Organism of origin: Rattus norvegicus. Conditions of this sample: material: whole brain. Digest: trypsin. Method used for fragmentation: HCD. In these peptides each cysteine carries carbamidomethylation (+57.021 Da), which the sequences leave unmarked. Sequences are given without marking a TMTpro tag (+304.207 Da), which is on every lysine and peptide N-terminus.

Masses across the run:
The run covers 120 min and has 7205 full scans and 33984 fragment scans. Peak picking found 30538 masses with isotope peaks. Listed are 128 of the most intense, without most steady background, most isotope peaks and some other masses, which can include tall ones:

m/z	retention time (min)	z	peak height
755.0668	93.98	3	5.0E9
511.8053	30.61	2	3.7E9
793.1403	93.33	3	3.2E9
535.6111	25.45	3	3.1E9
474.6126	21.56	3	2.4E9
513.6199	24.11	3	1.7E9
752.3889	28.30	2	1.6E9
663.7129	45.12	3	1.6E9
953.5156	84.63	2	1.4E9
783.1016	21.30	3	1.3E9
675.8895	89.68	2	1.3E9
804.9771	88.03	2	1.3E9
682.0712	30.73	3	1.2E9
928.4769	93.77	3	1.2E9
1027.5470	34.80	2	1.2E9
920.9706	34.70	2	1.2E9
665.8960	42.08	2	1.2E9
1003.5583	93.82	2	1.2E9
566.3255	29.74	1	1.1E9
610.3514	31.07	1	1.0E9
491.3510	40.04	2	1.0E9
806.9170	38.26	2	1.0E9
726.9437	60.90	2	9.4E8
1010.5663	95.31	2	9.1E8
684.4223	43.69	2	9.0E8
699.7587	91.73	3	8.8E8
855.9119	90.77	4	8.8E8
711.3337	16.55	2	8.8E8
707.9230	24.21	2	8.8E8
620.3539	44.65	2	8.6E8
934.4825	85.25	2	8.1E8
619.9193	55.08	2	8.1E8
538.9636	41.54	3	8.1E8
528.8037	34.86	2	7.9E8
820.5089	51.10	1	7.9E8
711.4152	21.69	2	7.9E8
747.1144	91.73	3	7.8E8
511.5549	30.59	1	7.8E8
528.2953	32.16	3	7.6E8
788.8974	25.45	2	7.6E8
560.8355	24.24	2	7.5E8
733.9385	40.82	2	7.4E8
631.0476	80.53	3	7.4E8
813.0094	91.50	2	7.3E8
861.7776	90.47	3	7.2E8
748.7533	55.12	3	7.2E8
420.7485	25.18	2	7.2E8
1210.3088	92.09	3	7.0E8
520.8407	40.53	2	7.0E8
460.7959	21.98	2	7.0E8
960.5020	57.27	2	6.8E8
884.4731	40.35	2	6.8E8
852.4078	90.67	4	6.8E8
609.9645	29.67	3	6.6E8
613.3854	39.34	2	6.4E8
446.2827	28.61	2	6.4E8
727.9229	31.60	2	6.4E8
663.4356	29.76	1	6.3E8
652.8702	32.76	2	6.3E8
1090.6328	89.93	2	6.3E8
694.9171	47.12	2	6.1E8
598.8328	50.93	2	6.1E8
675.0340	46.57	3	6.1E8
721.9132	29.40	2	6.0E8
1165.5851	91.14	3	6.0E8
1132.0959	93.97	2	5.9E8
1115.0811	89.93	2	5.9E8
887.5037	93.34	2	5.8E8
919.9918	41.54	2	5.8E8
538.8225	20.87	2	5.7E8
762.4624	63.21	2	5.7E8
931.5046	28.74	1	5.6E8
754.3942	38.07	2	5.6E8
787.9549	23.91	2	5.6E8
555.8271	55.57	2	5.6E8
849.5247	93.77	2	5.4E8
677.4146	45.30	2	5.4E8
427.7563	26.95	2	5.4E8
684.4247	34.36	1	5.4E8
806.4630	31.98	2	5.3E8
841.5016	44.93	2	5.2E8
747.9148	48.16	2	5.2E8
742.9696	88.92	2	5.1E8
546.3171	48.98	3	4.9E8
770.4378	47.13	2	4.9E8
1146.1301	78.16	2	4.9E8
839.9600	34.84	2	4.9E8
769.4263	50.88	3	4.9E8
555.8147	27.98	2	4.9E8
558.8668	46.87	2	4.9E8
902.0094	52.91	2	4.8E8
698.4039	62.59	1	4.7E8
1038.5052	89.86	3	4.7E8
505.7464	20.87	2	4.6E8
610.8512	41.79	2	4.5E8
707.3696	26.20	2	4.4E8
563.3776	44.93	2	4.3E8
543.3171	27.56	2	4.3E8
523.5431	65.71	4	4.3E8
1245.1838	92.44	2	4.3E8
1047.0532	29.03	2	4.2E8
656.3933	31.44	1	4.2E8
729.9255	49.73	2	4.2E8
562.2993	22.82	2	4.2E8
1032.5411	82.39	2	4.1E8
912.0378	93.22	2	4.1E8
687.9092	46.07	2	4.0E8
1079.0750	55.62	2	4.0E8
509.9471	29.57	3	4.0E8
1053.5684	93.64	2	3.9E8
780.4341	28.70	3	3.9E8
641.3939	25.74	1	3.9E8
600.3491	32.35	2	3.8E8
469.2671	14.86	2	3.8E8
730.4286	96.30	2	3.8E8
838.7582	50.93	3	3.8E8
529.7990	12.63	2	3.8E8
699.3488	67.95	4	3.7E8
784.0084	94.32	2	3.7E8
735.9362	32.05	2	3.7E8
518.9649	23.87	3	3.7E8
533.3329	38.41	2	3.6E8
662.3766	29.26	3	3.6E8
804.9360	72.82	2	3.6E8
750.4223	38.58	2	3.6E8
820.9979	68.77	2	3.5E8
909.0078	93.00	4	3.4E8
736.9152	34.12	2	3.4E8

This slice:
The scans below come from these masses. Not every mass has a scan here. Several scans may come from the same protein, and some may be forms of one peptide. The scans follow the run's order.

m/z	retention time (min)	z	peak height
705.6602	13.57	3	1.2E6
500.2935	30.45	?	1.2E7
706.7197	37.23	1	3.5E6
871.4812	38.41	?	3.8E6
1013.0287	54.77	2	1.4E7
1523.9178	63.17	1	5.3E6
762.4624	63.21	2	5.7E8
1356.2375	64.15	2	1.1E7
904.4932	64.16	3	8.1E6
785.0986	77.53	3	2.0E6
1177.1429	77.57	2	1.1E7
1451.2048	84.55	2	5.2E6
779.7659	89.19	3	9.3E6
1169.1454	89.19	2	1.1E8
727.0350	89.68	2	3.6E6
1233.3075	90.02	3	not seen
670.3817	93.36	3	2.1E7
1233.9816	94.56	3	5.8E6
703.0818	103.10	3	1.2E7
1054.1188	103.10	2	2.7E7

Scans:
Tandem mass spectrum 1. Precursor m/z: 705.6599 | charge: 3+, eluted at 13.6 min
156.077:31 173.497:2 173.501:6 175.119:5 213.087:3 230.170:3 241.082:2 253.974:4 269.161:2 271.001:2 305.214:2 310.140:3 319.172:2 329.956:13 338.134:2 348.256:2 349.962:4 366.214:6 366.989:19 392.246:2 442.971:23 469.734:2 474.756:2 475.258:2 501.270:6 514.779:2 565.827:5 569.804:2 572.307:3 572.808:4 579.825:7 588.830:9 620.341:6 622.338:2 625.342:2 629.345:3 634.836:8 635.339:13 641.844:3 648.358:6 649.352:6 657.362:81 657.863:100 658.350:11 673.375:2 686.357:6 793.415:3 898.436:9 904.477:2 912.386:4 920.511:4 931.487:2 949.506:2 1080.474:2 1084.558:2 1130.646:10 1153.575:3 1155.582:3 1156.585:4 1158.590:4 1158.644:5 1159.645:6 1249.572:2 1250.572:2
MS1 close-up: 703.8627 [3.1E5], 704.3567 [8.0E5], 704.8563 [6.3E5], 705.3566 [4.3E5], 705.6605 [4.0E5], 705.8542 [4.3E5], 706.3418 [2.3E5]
Identified fragments: 175.12 [y1+], 305.21 [whole tag], 392.25 [b1+], 686.36 [y8+], 898.44 [y10+], 912.39 [b5+], 1080.47 [b7+]
Interpretation: SACCEPAHPDGTAGPGAR
Match confidence: 0.90
Other candidates: -

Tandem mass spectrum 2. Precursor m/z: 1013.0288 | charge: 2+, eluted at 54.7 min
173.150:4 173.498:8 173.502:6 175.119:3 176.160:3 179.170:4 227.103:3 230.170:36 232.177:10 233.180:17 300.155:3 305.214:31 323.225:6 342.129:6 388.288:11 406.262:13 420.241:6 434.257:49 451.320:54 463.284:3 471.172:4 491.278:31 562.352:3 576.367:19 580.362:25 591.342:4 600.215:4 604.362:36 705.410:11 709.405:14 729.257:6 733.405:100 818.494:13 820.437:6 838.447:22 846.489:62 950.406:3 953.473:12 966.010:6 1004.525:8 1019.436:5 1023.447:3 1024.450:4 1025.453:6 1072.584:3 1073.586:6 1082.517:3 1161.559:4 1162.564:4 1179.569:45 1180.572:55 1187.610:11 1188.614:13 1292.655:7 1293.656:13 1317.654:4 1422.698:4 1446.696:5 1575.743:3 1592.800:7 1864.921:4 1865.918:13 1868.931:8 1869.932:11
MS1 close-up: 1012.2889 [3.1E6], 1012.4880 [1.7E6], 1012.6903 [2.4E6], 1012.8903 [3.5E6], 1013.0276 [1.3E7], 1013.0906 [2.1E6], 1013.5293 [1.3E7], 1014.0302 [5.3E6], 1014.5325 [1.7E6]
Identified fragments: 227.10 [PE internal], 300.16 [GLE internal], 305.21 [whole tag], 342.13 [PED internal], 406.26 [a1+], 434.26 [b1+], 451.32 [y1+], 463.28 [a2+], 471.17 [PEDE internal], 491.28 [b2+], 562.35 [y2-H2O+], 576.37 [a3+], 580.36 [y2+], 600.22 [PEDEE internal], 604.36 [b3+], 705.41 [a4+], 709.41 [y3+], 729.26 [PEDEEE internal], 733.41 [b4+], 818.49 [a5+], 820.44 [y4-H2O+], 838.45 [y4+], 846.49 [b5+], 953.47 [y5+], 1004.53 [prec-NH3++], 1072.58 [b7+], 1082.52 [y6+], 1161.56 [y7-H2O+], 1162.56 [y7-H2O+ iso1], 1179.57 [y7+], 1180.57 [y7+ iso1], 1187.61 [b8+], 1188.61 [b8+ iso1], 1292.66 [y8+]
Interpretation: EGLELPEDEEEK
Match confidence: 0.99
Other candidates: -

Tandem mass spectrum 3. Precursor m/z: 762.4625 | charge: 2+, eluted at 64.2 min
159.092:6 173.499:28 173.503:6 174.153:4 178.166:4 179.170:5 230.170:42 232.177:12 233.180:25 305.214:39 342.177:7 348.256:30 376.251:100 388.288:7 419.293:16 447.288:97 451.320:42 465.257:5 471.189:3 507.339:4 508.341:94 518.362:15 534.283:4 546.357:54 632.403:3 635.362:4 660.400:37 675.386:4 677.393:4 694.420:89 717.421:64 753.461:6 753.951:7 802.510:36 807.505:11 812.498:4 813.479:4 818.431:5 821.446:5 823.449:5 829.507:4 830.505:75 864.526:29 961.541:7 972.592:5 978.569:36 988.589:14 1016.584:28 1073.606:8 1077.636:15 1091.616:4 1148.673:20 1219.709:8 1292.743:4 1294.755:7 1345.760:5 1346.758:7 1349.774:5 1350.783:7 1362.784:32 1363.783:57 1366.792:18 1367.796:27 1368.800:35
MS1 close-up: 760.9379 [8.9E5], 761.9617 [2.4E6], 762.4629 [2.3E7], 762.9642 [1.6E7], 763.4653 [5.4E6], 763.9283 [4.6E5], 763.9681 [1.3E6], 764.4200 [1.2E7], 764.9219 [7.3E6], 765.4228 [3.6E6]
Identified fragments: 159.09 [imm. W], 305.21 [whole tag], 342.18 [AVNG internal], 348.26 [a1+], 376.25 [b1+], 419.29 [a2+], 447.29 [b2+], 451.32 [y1+], 508.34 [y2+], 518.36 [a3+], 546.36 [b3+], 632.40 [a4+], 660.40 [b4+], 677.39 [y3-NH3+], 694.42 [y3+], 717.42 [b5+], 753.46 [prec-H2O++], 753.95 [prec-NH3++], 802.51 [a6+], 807.51 [y4+], 812.50 [b6-H2O+], 813.48 [b6-NH3+], 830.51 [b6+], 864.53 [y5+], 961.54 [y6-NH3+], 978.57 [y6+], 988.59 [a7+], 1016.58 [b7+], 1073.61 [b8+], 1077.64 [y7+], 1148.67 [y8+]
Interpretation: AAVNGLWGK
Match confidence: 0.99
Other candidates: -

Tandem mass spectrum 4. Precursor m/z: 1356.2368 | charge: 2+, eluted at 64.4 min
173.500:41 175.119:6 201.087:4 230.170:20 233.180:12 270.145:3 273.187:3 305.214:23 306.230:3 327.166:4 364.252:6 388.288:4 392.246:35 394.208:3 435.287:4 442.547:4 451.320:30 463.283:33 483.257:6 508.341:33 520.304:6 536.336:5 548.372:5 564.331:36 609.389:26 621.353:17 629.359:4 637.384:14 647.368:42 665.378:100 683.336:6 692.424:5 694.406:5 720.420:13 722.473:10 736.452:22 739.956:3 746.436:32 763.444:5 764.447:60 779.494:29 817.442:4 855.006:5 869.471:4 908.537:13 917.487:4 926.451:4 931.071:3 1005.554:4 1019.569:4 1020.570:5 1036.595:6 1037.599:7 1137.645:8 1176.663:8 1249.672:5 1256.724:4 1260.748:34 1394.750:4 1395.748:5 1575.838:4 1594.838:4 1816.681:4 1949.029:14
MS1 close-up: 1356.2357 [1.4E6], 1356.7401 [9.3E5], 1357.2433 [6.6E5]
Identified fragments: 201.09 [AE internal], 305.21 [whole tag], 364.25 [a1+], 392.25 [b1+], 435.29 [a2+], 451.32 [y1+], 463.28 [b2+], 483.26 [PSGLGA internal], 508.34 [y2+], 536.34 [a3+], 564.33 [b3+], 609.39 [y3+], 637.38 [a4+], 647.37 [b4-H2O+], 665.38 [b4+], 722.47 [y4+], 736.45 [a5+], 746.44 [b5-H2O+], 764.45 [b5+], 779.49 [y5+], 908.54 [y6+], 917.49 [y16-NH3++], 1005.55 [b8+], 1019.57 [y7-NH3+], 1020.57 [y7-NH3+ iso1], 1036.60 [y7+], 1037.60 [y7+ iso1], 1137.65 [y8+], 1394.75 [y10+], 1395.75 [y10+ iso1], 1575.84 [y13-H2O+]
Interpretation: SATTVPSGLGAAEQTQEGLTGK
Match confidence: 0.99
Other candidates: -

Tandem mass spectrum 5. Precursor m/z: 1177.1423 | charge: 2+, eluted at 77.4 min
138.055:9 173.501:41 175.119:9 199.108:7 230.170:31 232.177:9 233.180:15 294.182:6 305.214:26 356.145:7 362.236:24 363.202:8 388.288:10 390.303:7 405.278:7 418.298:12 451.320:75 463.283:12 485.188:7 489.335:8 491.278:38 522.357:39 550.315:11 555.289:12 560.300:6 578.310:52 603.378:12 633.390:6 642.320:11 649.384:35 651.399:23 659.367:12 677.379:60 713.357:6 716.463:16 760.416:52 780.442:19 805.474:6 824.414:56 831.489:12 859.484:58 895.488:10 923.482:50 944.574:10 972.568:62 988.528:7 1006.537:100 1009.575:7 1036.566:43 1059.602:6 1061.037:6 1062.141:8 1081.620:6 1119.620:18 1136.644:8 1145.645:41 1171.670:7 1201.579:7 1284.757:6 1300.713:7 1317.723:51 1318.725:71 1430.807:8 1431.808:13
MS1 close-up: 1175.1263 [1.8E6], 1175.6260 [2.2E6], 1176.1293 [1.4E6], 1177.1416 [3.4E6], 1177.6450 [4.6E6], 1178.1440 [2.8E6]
Identified fragments: 199.11 [PT internal], 305.21 [whole tag], 356.15 [PEE internal], 362.24 [b1+], 451.32 [y1+], 463.28 [a2+], 485.19 [PEEE internal], 491.28 [b2+], 522.36 [y2+], 550.32 [a3+], 560.30 [b3-H2O+], 578.31 [b3+], 633.39 [y3-H2O+], 649.38 [a4+], 651.40 [y3+], 659.37 [y9++], 677.38 [b4+], 760.42 [b5-CH4SO+], 780.44 [y4+], 824.41 [b5+], 859.48 [b6-CH4SO+], 895.49 [a6+], 923.48 [b6+], 972.57 [b7-CH4SO+], 988.53 [y6-H2O+], 1006.54 [y6+], 1036.57 [b7+], 1119.62 [y7+], 1317.72 [y9+], 1318.73 [y9+ iso1], 1430.81 [y10+], 1431.81 [y10+ iso1]
Interpretation: GESVM[Oxidation]VLPTLPEEEAK
Match confidence: 0.99
Other candidates: -

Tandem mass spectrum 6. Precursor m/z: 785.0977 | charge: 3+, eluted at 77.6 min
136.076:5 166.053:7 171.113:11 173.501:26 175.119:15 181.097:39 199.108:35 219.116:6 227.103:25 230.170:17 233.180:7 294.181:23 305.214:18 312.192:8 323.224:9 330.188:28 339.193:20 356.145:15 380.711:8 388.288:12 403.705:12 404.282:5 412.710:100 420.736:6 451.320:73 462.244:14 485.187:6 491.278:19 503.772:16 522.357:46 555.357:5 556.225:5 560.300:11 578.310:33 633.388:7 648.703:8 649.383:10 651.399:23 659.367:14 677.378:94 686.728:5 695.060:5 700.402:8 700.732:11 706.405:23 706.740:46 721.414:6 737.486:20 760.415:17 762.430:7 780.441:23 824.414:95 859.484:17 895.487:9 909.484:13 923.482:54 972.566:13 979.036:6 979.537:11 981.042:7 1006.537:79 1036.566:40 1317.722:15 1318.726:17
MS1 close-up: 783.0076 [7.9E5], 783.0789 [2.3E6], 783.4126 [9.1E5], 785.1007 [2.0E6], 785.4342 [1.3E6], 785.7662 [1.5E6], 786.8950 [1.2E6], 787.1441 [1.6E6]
Same neutral mass as scan 5, at another charge and at about the same time. Recurring here: that scan's b7+, y1+, y2+, y3+, y4+, y6+, y9+ and y9++.
Identified fragments: 171.11 [PT-CO internal], 181.10 [PT-H2O internal], 199.11 [PT internal], 227.10 [PE internal], 294.18 [LPT-H2O internal], 305.21 [whole tag], 312.19 [LPT internal], 356.15 [PEE internal], 451.32 [y1+], 485.19 [PEEE internal], 491.28 [b2+], 503.77 [y6++], 522.36 [y2+], 556.23 [PEEEA internal], 560.30 [b3-H2O+], 578.31 [b3+], 633.39 [y3-H2O+], 649.38 [a4+], 651.40 [y3+], 659.37 [y9++], 677.38 [b4+], 760.42 [b5-CH4SO+], 762.43 [y4-H2O+], 780.44 [y4+], 824.41 [b5+], 859.48 [b6-CH4SO+], 895.49 [a6+], 909.48 [y5+], 923.48 [b6+], 972.57 [b7-CH4SO+], 1006.54 [y6+], 1036.57 [b7+], 1317.72 [y9+], 1318.73 [y9+ iso1]
Interpretation: GESVM[Oxidation]VLPTLPEEEAK
Match confidence: 0.99
Other candidates: -

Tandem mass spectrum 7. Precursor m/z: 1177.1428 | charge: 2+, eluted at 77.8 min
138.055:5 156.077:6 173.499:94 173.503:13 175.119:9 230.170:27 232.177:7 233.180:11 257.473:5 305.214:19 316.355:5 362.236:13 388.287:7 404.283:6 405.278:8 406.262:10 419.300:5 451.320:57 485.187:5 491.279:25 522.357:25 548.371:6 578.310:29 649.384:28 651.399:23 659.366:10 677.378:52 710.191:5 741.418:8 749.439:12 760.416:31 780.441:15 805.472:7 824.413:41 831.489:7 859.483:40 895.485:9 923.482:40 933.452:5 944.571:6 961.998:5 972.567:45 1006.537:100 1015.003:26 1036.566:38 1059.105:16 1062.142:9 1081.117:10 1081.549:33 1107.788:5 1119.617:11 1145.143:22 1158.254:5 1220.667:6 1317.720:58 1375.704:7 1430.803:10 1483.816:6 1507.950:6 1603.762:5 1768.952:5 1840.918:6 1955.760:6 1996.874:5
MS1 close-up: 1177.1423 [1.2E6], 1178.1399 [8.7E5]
Same neutral mass as scan 6, at another charge and at about the same time. Shared peaks include scan 6's b7+, y1+, y2+, y3+, y4+, y6+, y9+ and y9++.
Identified fragments: 305.21 [whole tag], 362.24 [b1+], 451.32 [y1+], 485.19 [PEEE internal], 491.28 [b2+], 522.36 [y2+], 578.31 [b3+], 649.38 [a4+], 651.40 [y3+], 659.37 [y9++], 677.38 [b4+], 760.42 [b5-CH4SO+], 780.44 [y4+], 824.41 [b5+], 859.48 [b6-CH4SO+], 895.49 [a6+], 923.48 [b6+], 972.57 [b7-CH4SO+], 1006.54 [y6+], 1036.57 [b7+], 1119.62 [y7+], 1145.14 [prec-CH4SO++], 1220.67 [y8+], 1317.72 [y9+], 1430.80 [y10+]
Interpretation: GESVM[Oxidation]VLPTLPEEEAK
Match confidence: 0.99
Other candidates: -

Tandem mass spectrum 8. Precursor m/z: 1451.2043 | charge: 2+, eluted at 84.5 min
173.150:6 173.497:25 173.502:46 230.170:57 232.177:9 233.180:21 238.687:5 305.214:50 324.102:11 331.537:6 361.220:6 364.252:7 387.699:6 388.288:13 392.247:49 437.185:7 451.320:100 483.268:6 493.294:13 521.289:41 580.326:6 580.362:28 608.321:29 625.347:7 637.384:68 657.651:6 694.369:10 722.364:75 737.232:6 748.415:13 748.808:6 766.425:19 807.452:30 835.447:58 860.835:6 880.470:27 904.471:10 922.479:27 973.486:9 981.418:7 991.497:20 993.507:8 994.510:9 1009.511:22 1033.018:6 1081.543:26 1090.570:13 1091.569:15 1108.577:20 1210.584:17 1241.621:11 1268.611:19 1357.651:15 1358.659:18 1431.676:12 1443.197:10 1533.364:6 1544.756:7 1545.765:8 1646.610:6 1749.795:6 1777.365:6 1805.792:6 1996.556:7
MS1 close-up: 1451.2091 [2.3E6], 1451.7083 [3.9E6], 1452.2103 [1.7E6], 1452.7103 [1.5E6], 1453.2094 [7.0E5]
Identified fragments: 305.21 [whole tag], 324.10 [CY internal], 364.25 [a1+], 392.25 [b1+], 437.19 [CYI internal], 451.32 [y1+], 493.29 [a2+], 521.29 [b2+], 580.33 [a3+], 580.36 [y2+], 608.32 [b3+], 637.38 [y3+], 694.37 [a4+], 722.36 [b4+], 748.42 [y4-H2O+], 766.43 [y4+], 807.45 [a5+], 835.45 [b5+], 880.47 [y5+], 904.47 [b6-H2O+], 922.48 [b6+], 991.50 [b7-H2O+], 994.51 [y6+], 1009.51 [b7+], 1081.54 [y7+], 1090.57 [b8-H2O+], 1091.57 [b8-H2O+ iso1], 1108.58 [b8+], 1210.58 [y8+], 1268.61 [b9+], 1357.65 [y9+], 1358.66 [y9+ iso1], 1431.68 [b10+], 1544.76 [b11+], 1545.77 [b11+ iso1]
Interpretation: SESNLSSVCYIFESNNEGEK
Match confidence: 0.99
Other candidates: -

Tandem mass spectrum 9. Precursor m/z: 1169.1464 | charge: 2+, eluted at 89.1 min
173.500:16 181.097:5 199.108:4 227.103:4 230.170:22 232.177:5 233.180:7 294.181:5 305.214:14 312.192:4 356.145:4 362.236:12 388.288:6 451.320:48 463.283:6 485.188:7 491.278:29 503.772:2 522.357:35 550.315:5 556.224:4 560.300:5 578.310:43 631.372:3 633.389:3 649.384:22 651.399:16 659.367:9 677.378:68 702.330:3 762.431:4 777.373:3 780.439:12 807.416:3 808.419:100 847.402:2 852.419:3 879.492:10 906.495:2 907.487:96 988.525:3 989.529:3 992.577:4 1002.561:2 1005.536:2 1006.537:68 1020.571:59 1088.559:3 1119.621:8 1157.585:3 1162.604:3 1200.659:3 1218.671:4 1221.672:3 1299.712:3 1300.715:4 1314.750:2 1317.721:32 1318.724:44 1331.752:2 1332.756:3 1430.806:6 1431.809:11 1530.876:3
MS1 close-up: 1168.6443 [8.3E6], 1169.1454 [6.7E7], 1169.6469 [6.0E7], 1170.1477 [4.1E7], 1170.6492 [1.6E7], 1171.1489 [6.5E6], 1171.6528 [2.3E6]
Compared with scan 5, this peptide measures about 15.99 Da lighter. Recurring here: that scan's y2+, y3+, y4+, y6+, y7+, y9+, y9++ and y10+. Shifted by that mass: scan 5's b5+ to 808.42, b6+ to 907.49, b7+ to 1020.57.
Identified fragments: 181.10 [PT-H2O internal], 199.11 [PT internal], 227.10 [PE internal], 294.18 [LPT-H2O internal], 305.21 [whole tag], 312.19 [LPT internal], 356.15 [PEE internal], 362.24 [b1+], 451.32 [y1+], 463.28 [a2+], 485.19 [PEEE internal], 491.28 [b2+], 522.36 [y2+], 550.32 [a3+], 556.22 [PEEEA internal], 560.30 [b3-H2O+], 578.31 [b3+], 633.39 [y3-H2O+], 649.38 [a4+], 651.40 [y3+], 659.37 [y9++], 677.38 [b4+], 762.43 [y4-H2O+], 780.44 [y4+], 808.42 [b5+], 879.49 [a6+], 907.49 [b6+], 988.53 [y15++], 992.58 [a7+], 1002.56 [b7-H2O+], 1006.54 [y6+], 1020.57 [b7+], 1119.62 [y7+], 1200.66 [b9-H2O+], 1218.67 [b9+], 1299.71 [y9-H2O+], 1300.72 [y9-H2O+ iso1], 1317.72 [y9+], 1318.72 [y9+ iso1], 1331.75 [b10+], 1332.76 [b10+ iso1], 1430.81 [y10+]
Interpretation: GESVMVLPTLPEEEAK
Match confidence: 0.99
Other candidates: -

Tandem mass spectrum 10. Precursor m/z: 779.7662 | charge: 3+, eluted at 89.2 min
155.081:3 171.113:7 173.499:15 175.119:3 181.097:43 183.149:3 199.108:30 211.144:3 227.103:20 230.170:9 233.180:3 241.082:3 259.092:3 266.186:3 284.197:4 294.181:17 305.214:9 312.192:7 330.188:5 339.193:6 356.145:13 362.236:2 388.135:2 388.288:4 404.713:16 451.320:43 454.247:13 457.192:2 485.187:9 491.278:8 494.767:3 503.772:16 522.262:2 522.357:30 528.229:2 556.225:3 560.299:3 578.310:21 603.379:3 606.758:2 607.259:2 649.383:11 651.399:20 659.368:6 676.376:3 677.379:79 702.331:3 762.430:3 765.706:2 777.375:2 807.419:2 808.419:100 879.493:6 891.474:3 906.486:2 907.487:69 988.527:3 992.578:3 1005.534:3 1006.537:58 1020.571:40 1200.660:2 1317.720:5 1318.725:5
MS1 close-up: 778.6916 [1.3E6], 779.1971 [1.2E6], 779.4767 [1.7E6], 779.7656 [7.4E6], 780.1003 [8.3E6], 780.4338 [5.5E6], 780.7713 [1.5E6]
The same neutral mass as scan 9, in a different charge state and at about the same time. Shared peaks include that scan's b7+, y1+, y2+, y3+, y6+, y9+, y9++ and y15++.
Identified fragments: 171.11 [PT-CO internal], 181.10 [PT-H2O internal], 183.15 [LP-CO internal], 199.11 [PT internal], 211.14 [LP internal], 227.10 [PE internal], 241.08 [EE-H2O internal], 259.09 [EE internal], 294.18 [LPT-H2O internal], 305.21 [whole tag], 312.19 [LPT internal], 356.15 [PEE internal], 362.24 [b1+], 388.14 [EEE internal], 451.32 [y1+], 485.19 [PEEE internal], 491.28 [b2+], 494.77 [y6-H2O++], 503.77 [y6++], 522.36 [y2+], 556.23 [PEEEA internal], 560.30 [b3-H2O+], 578.31 [b3+], 649.38 [a4+], 651.40 [y3+], 659.37 [y9++], 677.38 [b4+], 762.43 [y4-H2O+], 808.42 [b5+], 879.49 [a6+], 891.47 [y5-H2O+], 907.49 [b6+], 988.53 [y15++], 992.58 [a7+], 1006.54 [y6+], 1020.57 [b7+], 1200.66 [b9-H2O+], 1317.72 [y9+], 1318.73 [y9+ iso1]
Interpretation: GESVMVLPTLPEEEAK
Match confidence: 0.99
Other candidates: -

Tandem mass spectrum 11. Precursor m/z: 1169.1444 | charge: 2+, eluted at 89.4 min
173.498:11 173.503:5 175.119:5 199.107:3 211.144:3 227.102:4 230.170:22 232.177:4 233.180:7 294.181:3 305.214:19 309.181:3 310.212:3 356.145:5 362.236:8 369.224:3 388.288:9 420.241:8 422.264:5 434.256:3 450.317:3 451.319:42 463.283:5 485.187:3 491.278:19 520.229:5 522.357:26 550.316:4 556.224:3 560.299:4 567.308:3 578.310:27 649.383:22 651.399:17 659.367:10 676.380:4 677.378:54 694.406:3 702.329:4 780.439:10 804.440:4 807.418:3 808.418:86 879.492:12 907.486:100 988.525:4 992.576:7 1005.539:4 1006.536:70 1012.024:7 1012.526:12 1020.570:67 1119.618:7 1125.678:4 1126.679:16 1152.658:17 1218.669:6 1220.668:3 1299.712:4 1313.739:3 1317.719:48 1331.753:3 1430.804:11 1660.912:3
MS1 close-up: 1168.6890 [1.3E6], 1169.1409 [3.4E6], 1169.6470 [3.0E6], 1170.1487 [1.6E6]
Same neutral mass as scan 10, at another charge and at about the same time. The peaks in common include scan 10's b7+, y1+, y2+, y3+, y6+, y9+, y9++ and y15++.
Identified fragments: 199.11 [PT internal], 211.14 [LP internal], 227.10 [PE internal], 305.21 [whole tag], 310.21 [VLP internal], 356.15 [PEE internal], 362.24 [b1+], 451.32 [y1+], 463.28 [a2+], 485.19 [PEEE internal], 491.28 [b2+], 522.36 [y2+], 550.32 [a3+], 556.22 [PEEEA internal], 560.30 [b3-H2O+], 578.31 [b3+], 649.38 [a4+], 651.40 [y3+], 659.37 [y9++], 677.38 [b4+], 780.44 [y4+], 808.42 [b5+], 879.49 [a6+], 907.49 [b6+], 988.53 [y15++], 992.58 [a7+], 1006.54 [y6+], 1020.57 [b7+], 1119.62 [y7+], 1218.67 [b9+], 1220.67 [y8+], 1299.71 [y9-H2O+], 1313.74 [b10-H2O+], 1317.72 [y9+], 1331.75 [b10+], 1430.80 [y10+], 1660.91 [y12+]
Interpretation: GESVMVLPTLPEEEAK
Match confidence: 0.99
Other candidates: -

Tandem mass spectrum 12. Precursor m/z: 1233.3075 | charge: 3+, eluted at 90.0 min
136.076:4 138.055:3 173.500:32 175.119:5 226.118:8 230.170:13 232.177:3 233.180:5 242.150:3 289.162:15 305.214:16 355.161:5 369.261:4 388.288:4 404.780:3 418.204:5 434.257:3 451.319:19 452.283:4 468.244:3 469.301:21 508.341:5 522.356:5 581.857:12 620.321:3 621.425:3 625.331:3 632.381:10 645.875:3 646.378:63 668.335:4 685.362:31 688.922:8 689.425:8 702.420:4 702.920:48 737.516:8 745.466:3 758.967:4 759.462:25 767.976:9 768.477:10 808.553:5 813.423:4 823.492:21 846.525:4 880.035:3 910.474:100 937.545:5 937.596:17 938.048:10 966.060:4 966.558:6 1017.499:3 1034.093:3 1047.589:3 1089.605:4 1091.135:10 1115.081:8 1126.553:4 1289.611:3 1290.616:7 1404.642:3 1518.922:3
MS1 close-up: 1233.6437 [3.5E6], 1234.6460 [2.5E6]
Identified fragments: 136.08 [imm. Y], 175.12 [y1+], 226.12 [PQ internal], 242.15 [LQ internal], 289.16 [y3+], 305.21 [whole tag], 355.16 [EPQ internal], 369.26 [b1++], 404.78 [b2++], 418.20 [y4+], 468.24 [PQEL internal], 469.30 [b3++], 581.86 [b5++], 646.38 [b6++], 668.34 [y7-NH3+], 685.36 [y7+], 702.92 [b7++], 737.52 [b1+], 759.46 [b8++], 808.55 [b2+], 813.42 [y8+], 823.49 [b9++], 880.04 [b10++], 910.47 [y9+], 937.55 [b11++], 937.60 [b3+], 938.05 [b11++ iso1], 966.06 [b12++], 966.56 [b12++ iso1], 1047.59 [b13++], 1089.61 [b14-NH3++], 1126.55 [y11+], 1289.61 [y12+], 1404.64 [y13+]
Interpretation: KAEPQELLQLDGYTVDYTDPQPGLEGGR
Match confidence: 0.99
Other candidates: -

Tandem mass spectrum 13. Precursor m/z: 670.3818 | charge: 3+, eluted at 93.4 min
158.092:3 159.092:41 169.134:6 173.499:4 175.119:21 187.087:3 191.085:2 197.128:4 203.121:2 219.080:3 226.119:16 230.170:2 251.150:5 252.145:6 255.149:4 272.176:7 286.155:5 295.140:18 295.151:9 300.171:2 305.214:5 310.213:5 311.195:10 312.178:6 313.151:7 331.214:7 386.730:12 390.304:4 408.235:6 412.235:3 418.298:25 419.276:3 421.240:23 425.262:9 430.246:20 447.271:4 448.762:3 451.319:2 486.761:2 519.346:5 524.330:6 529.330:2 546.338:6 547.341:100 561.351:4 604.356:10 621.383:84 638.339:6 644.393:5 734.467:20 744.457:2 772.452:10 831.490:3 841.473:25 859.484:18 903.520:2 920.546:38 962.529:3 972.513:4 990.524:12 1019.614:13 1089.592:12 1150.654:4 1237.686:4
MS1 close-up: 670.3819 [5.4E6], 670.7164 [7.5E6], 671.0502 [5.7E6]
Identified fragments: 158.09 [y1-NH3+], 159.09 [imm. W], 169.13 [PV-CO internal], 175.12 [y1+], 191.09 [SM-CO internal], 197.13 [PV internal], 219.08 [SM internal], 226.12 [PQ internal], 251.15 [LH internal], 272.18 [WL-CO internal], 286.16 [VW internal], 295.14 [PQS-H2O internal], 295.15 [y2-NH3+], 300.17 [WL internal], 305.21 [whole tag], 310.21 [LPV internal], 311.20 [y5++], 312.18 [y2+], 313.15 [PQS internal], 390.30 [a1+], 408.24 [y3-NH3+], 418.30 [b1+], 425.26 [y3+], 447.27 [PVLH internal], 519.35 [a2+], 524.33 [y4+], 529.33 [b2-H2O+], 547.34 [b2+], 604.36 [y5-NH3+], 621.38 [y5+], 644.39 [b3+], 734.47 [y6+], 744.46 [a4+], 772.45 [b4+], 831.49 [a5+], 841.47 [b5-H2O+], 859.48 [b5+], 903.52 [y7-NH3+], 920.55 [y7+], 962.53 [a6+], 972.51 [b6-H2O+], 990.52 [b6+], 1019.61 [y8+], 1089.59 [b7+], 1150.65 [y9+], 1237.69 [y10+]
Interpretation: LEPQSMVWLPVLHR
Match confidence: 0.99
Other candidates: -

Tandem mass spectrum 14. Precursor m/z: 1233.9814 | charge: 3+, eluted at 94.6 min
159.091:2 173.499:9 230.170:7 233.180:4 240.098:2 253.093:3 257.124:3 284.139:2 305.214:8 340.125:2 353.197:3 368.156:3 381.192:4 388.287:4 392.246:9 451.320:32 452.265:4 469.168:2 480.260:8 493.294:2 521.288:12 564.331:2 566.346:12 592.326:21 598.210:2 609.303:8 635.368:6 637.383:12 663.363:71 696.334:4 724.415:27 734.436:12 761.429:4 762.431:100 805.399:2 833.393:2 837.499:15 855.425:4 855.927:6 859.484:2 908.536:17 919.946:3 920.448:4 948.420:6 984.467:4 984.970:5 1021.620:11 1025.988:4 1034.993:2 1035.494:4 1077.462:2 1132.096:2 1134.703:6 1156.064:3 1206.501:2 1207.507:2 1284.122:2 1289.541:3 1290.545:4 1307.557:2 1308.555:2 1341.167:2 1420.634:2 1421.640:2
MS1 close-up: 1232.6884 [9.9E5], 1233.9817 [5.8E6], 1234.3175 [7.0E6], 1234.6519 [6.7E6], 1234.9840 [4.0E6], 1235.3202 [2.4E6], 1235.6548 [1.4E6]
Identified fragments: 159.09 [imm. W], 253.09 [HD internal], 257.12 [QQ internal], 284.14 [PW internal], 305.21 [whole tag], 340.13 [SHD internal], 381.19 [PPW internal], 392.25 [b1+], 451.32 [y1+], 469.17 [ESHD internal], 480.26 [VPPW internal], 493.29 [a2+], 521.29 [b2+], 564.33 [a3+], 566.35 [y2+], 592.33 [b3+], 609.30 [PPWVE internal], 635.37 [a4+], 637.38 [y3+], 663.36 [b4+], 696.33 [PPWVES internal], 724.42 [y4+], 734.44 [a5+], 762.43 [b5+], 837.50 [y5+], 855.43 [b13++], 855.93 [b13++ iso1], 859.48 [b6+], 908.54 [y6+], 919.95 [b14++], 920.45 [b14++ iso1], 984.47 [b15++], 984.97 [b15++ iso1], 1021.62 [y7+], 1025.99 [b16-H2O++], 1034.99 [b16++], 1035.49 [b16++ iso1], 1134.70 [y8+]
Interpretation: SEAAVPPWVESHDEETIQQQILALSADK
Match confidence: 0.99
Other candidates: -

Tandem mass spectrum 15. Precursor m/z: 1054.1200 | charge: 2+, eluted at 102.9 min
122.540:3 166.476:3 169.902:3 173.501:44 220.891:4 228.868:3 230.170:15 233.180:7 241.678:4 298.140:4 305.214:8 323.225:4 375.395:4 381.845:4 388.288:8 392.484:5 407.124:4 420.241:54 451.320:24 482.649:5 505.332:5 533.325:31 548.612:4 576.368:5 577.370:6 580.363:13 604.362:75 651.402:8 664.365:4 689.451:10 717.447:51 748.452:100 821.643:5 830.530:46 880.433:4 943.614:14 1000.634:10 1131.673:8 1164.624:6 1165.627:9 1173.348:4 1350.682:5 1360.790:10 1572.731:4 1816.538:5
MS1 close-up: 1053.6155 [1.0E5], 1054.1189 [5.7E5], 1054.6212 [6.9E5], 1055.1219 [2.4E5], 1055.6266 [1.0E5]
Identified fragments: 298.14 [PAE internal], 305.21 [whole tag], 420.24 [b1+], 451.32 [y1+], 505.33 [a2+], 533.33 [b2+], 576.37 [a3+], 580.36 [y2+], 604.36 [b3+], 651.40 [y3+], 689.45 [a4+], 717.45 [b4+], 748.45 [y4+], 830.53 [b5+], 943.61 [b6+], 1000.63 [b7+], 1131.67 [b8+], 1164.62 [y8+]
Interpretation: DLAILLGMLDPAEK
Match confidence: 0.99
Other candidates: -

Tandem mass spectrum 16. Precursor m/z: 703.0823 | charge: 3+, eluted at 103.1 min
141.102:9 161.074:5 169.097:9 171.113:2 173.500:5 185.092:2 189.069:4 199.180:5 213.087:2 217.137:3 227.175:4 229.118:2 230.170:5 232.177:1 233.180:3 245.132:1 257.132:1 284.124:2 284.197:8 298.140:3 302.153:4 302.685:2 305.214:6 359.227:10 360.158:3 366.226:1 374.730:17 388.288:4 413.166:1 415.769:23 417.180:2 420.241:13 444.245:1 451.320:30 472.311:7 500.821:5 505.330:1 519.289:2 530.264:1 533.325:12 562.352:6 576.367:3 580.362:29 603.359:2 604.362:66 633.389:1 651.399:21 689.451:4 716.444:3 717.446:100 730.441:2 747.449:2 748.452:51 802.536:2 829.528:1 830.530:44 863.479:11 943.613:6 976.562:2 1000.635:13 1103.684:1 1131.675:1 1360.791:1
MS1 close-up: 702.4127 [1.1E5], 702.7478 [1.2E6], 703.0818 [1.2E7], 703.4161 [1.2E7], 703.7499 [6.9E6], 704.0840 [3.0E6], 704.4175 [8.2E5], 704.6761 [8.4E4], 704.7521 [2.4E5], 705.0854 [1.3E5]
The same neutral mass as scan 15, in a different charge state and at about the same time. Shared peaks include scan 15's b5+, b6+, b7+, b8+, y1+, y2+, y3+ and y4+.
Identified fragments: 141.10 [PA-CO internal], 161.07 [GM-CO internal], 169.10 [PA internal], 171.11 [LG internal], 185.09 [DP-CO internal], 189.07 [GM internal], 199.18 [IL-CO internal], 213.09 [DP internal], 217.14 [ML-CO internal], 227.18 [IL internal], 229.12 [LD internal], 245.13 [ML internal], 284.12 [DPA internal], 284.20 [LLG internal], 298.14 [PAE internal], 302.15 [LGM internal], 305.21 [whole tag], 360.16 [MLD internal], 374.73 [y4++], 413.17 [DPAE internal], 417.18 [GMLD internal], 420.24 [b1+], 451.32 [y1+], 505.33 [a2+], 533.33 [b2+], 562.35 [y2-H2O+], 576.37 [a3+], 580.36 [y2+], 604.36 [b3+], 633.39 [y3-H2O+], 651.40 [y3+], 689.45 [a4+], 717.45 [b4+], 730.44 [y4-H2O+], 748.45 [y4+], 802.54 [a5+], 830.53 [b5+], 863.48 [y5+], 943.61 [b6+], 976.56 [y6+], 1000.64 [b7+], 1103.68 [a8+], 1131.68 [b8+]
Interpretation: DLAILLGMLDPAEK
Match confidence: 0.99
Other candidates: -

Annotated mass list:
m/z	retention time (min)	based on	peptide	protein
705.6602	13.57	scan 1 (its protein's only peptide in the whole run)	SACCEPAHPDGTAGPGAR	Tprn (rests on one peptide)
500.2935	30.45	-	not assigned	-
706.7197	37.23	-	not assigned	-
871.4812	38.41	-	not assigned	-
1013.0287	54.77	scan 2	EGLELPEDEEEK	Hsp90ab1 (or a close relative)
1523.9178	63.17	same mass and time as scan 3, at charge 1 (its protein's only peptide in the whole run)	AAVNGLWGK	Hbb (or a close relative) (rests on one peptide)
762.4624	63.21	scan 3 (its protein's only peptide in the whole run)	AAVNGLWGK	Hbb (or a close relative) (rests on one peptide)
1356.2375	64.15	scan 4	SATTVPSGLGAAEQTQEGLTGK	a variant or close relative of Bsn
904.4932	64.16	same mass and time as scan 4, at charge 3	SATTVPSGLGAAEQTQEGLTGK	a variant or close relative of Bsn
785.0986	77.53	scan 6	GESVM[Oxidation]VLPTLPEEEAK	Prdx6
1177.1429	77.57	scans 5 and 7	GESVM[Oxidation]VLPTLPEEEAK	Prdx6
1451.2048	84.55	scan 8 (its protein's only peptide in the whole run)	SESNLSSVCYIFESNNEGEK	Appl1 (rests on one peptide)
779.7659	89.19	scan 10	GESVMVLPTLPEEEAK	Prdx6
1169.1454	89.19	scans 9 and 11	GESVMVLPTLPEEEAK	Prdx6
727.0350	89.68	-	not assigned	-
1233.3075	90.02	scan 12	KAEPQELLQLDGYTVDYTDPQPGLEGGR	Cadps
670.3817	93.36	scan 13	LEPQSMVWLPVLHR	Utrn (or a close relative)
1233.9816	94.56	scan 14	SEAAVPPWVESHDEETIQQQILALSADK	Syap1
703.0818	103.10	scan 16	DLAILLGMLDPAEK	Prdx6
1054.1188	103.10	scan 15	DLAILLGMLDPAEK	Prdx6

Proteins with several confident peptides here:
- Scans 5, 6, 7, 9, 10, 11, 15 and 16: 2 peptides of Peroxiredoxin-6 (Prdx6, O35244). These scans cover residues 109-122 and 184-199 of its 224 residues.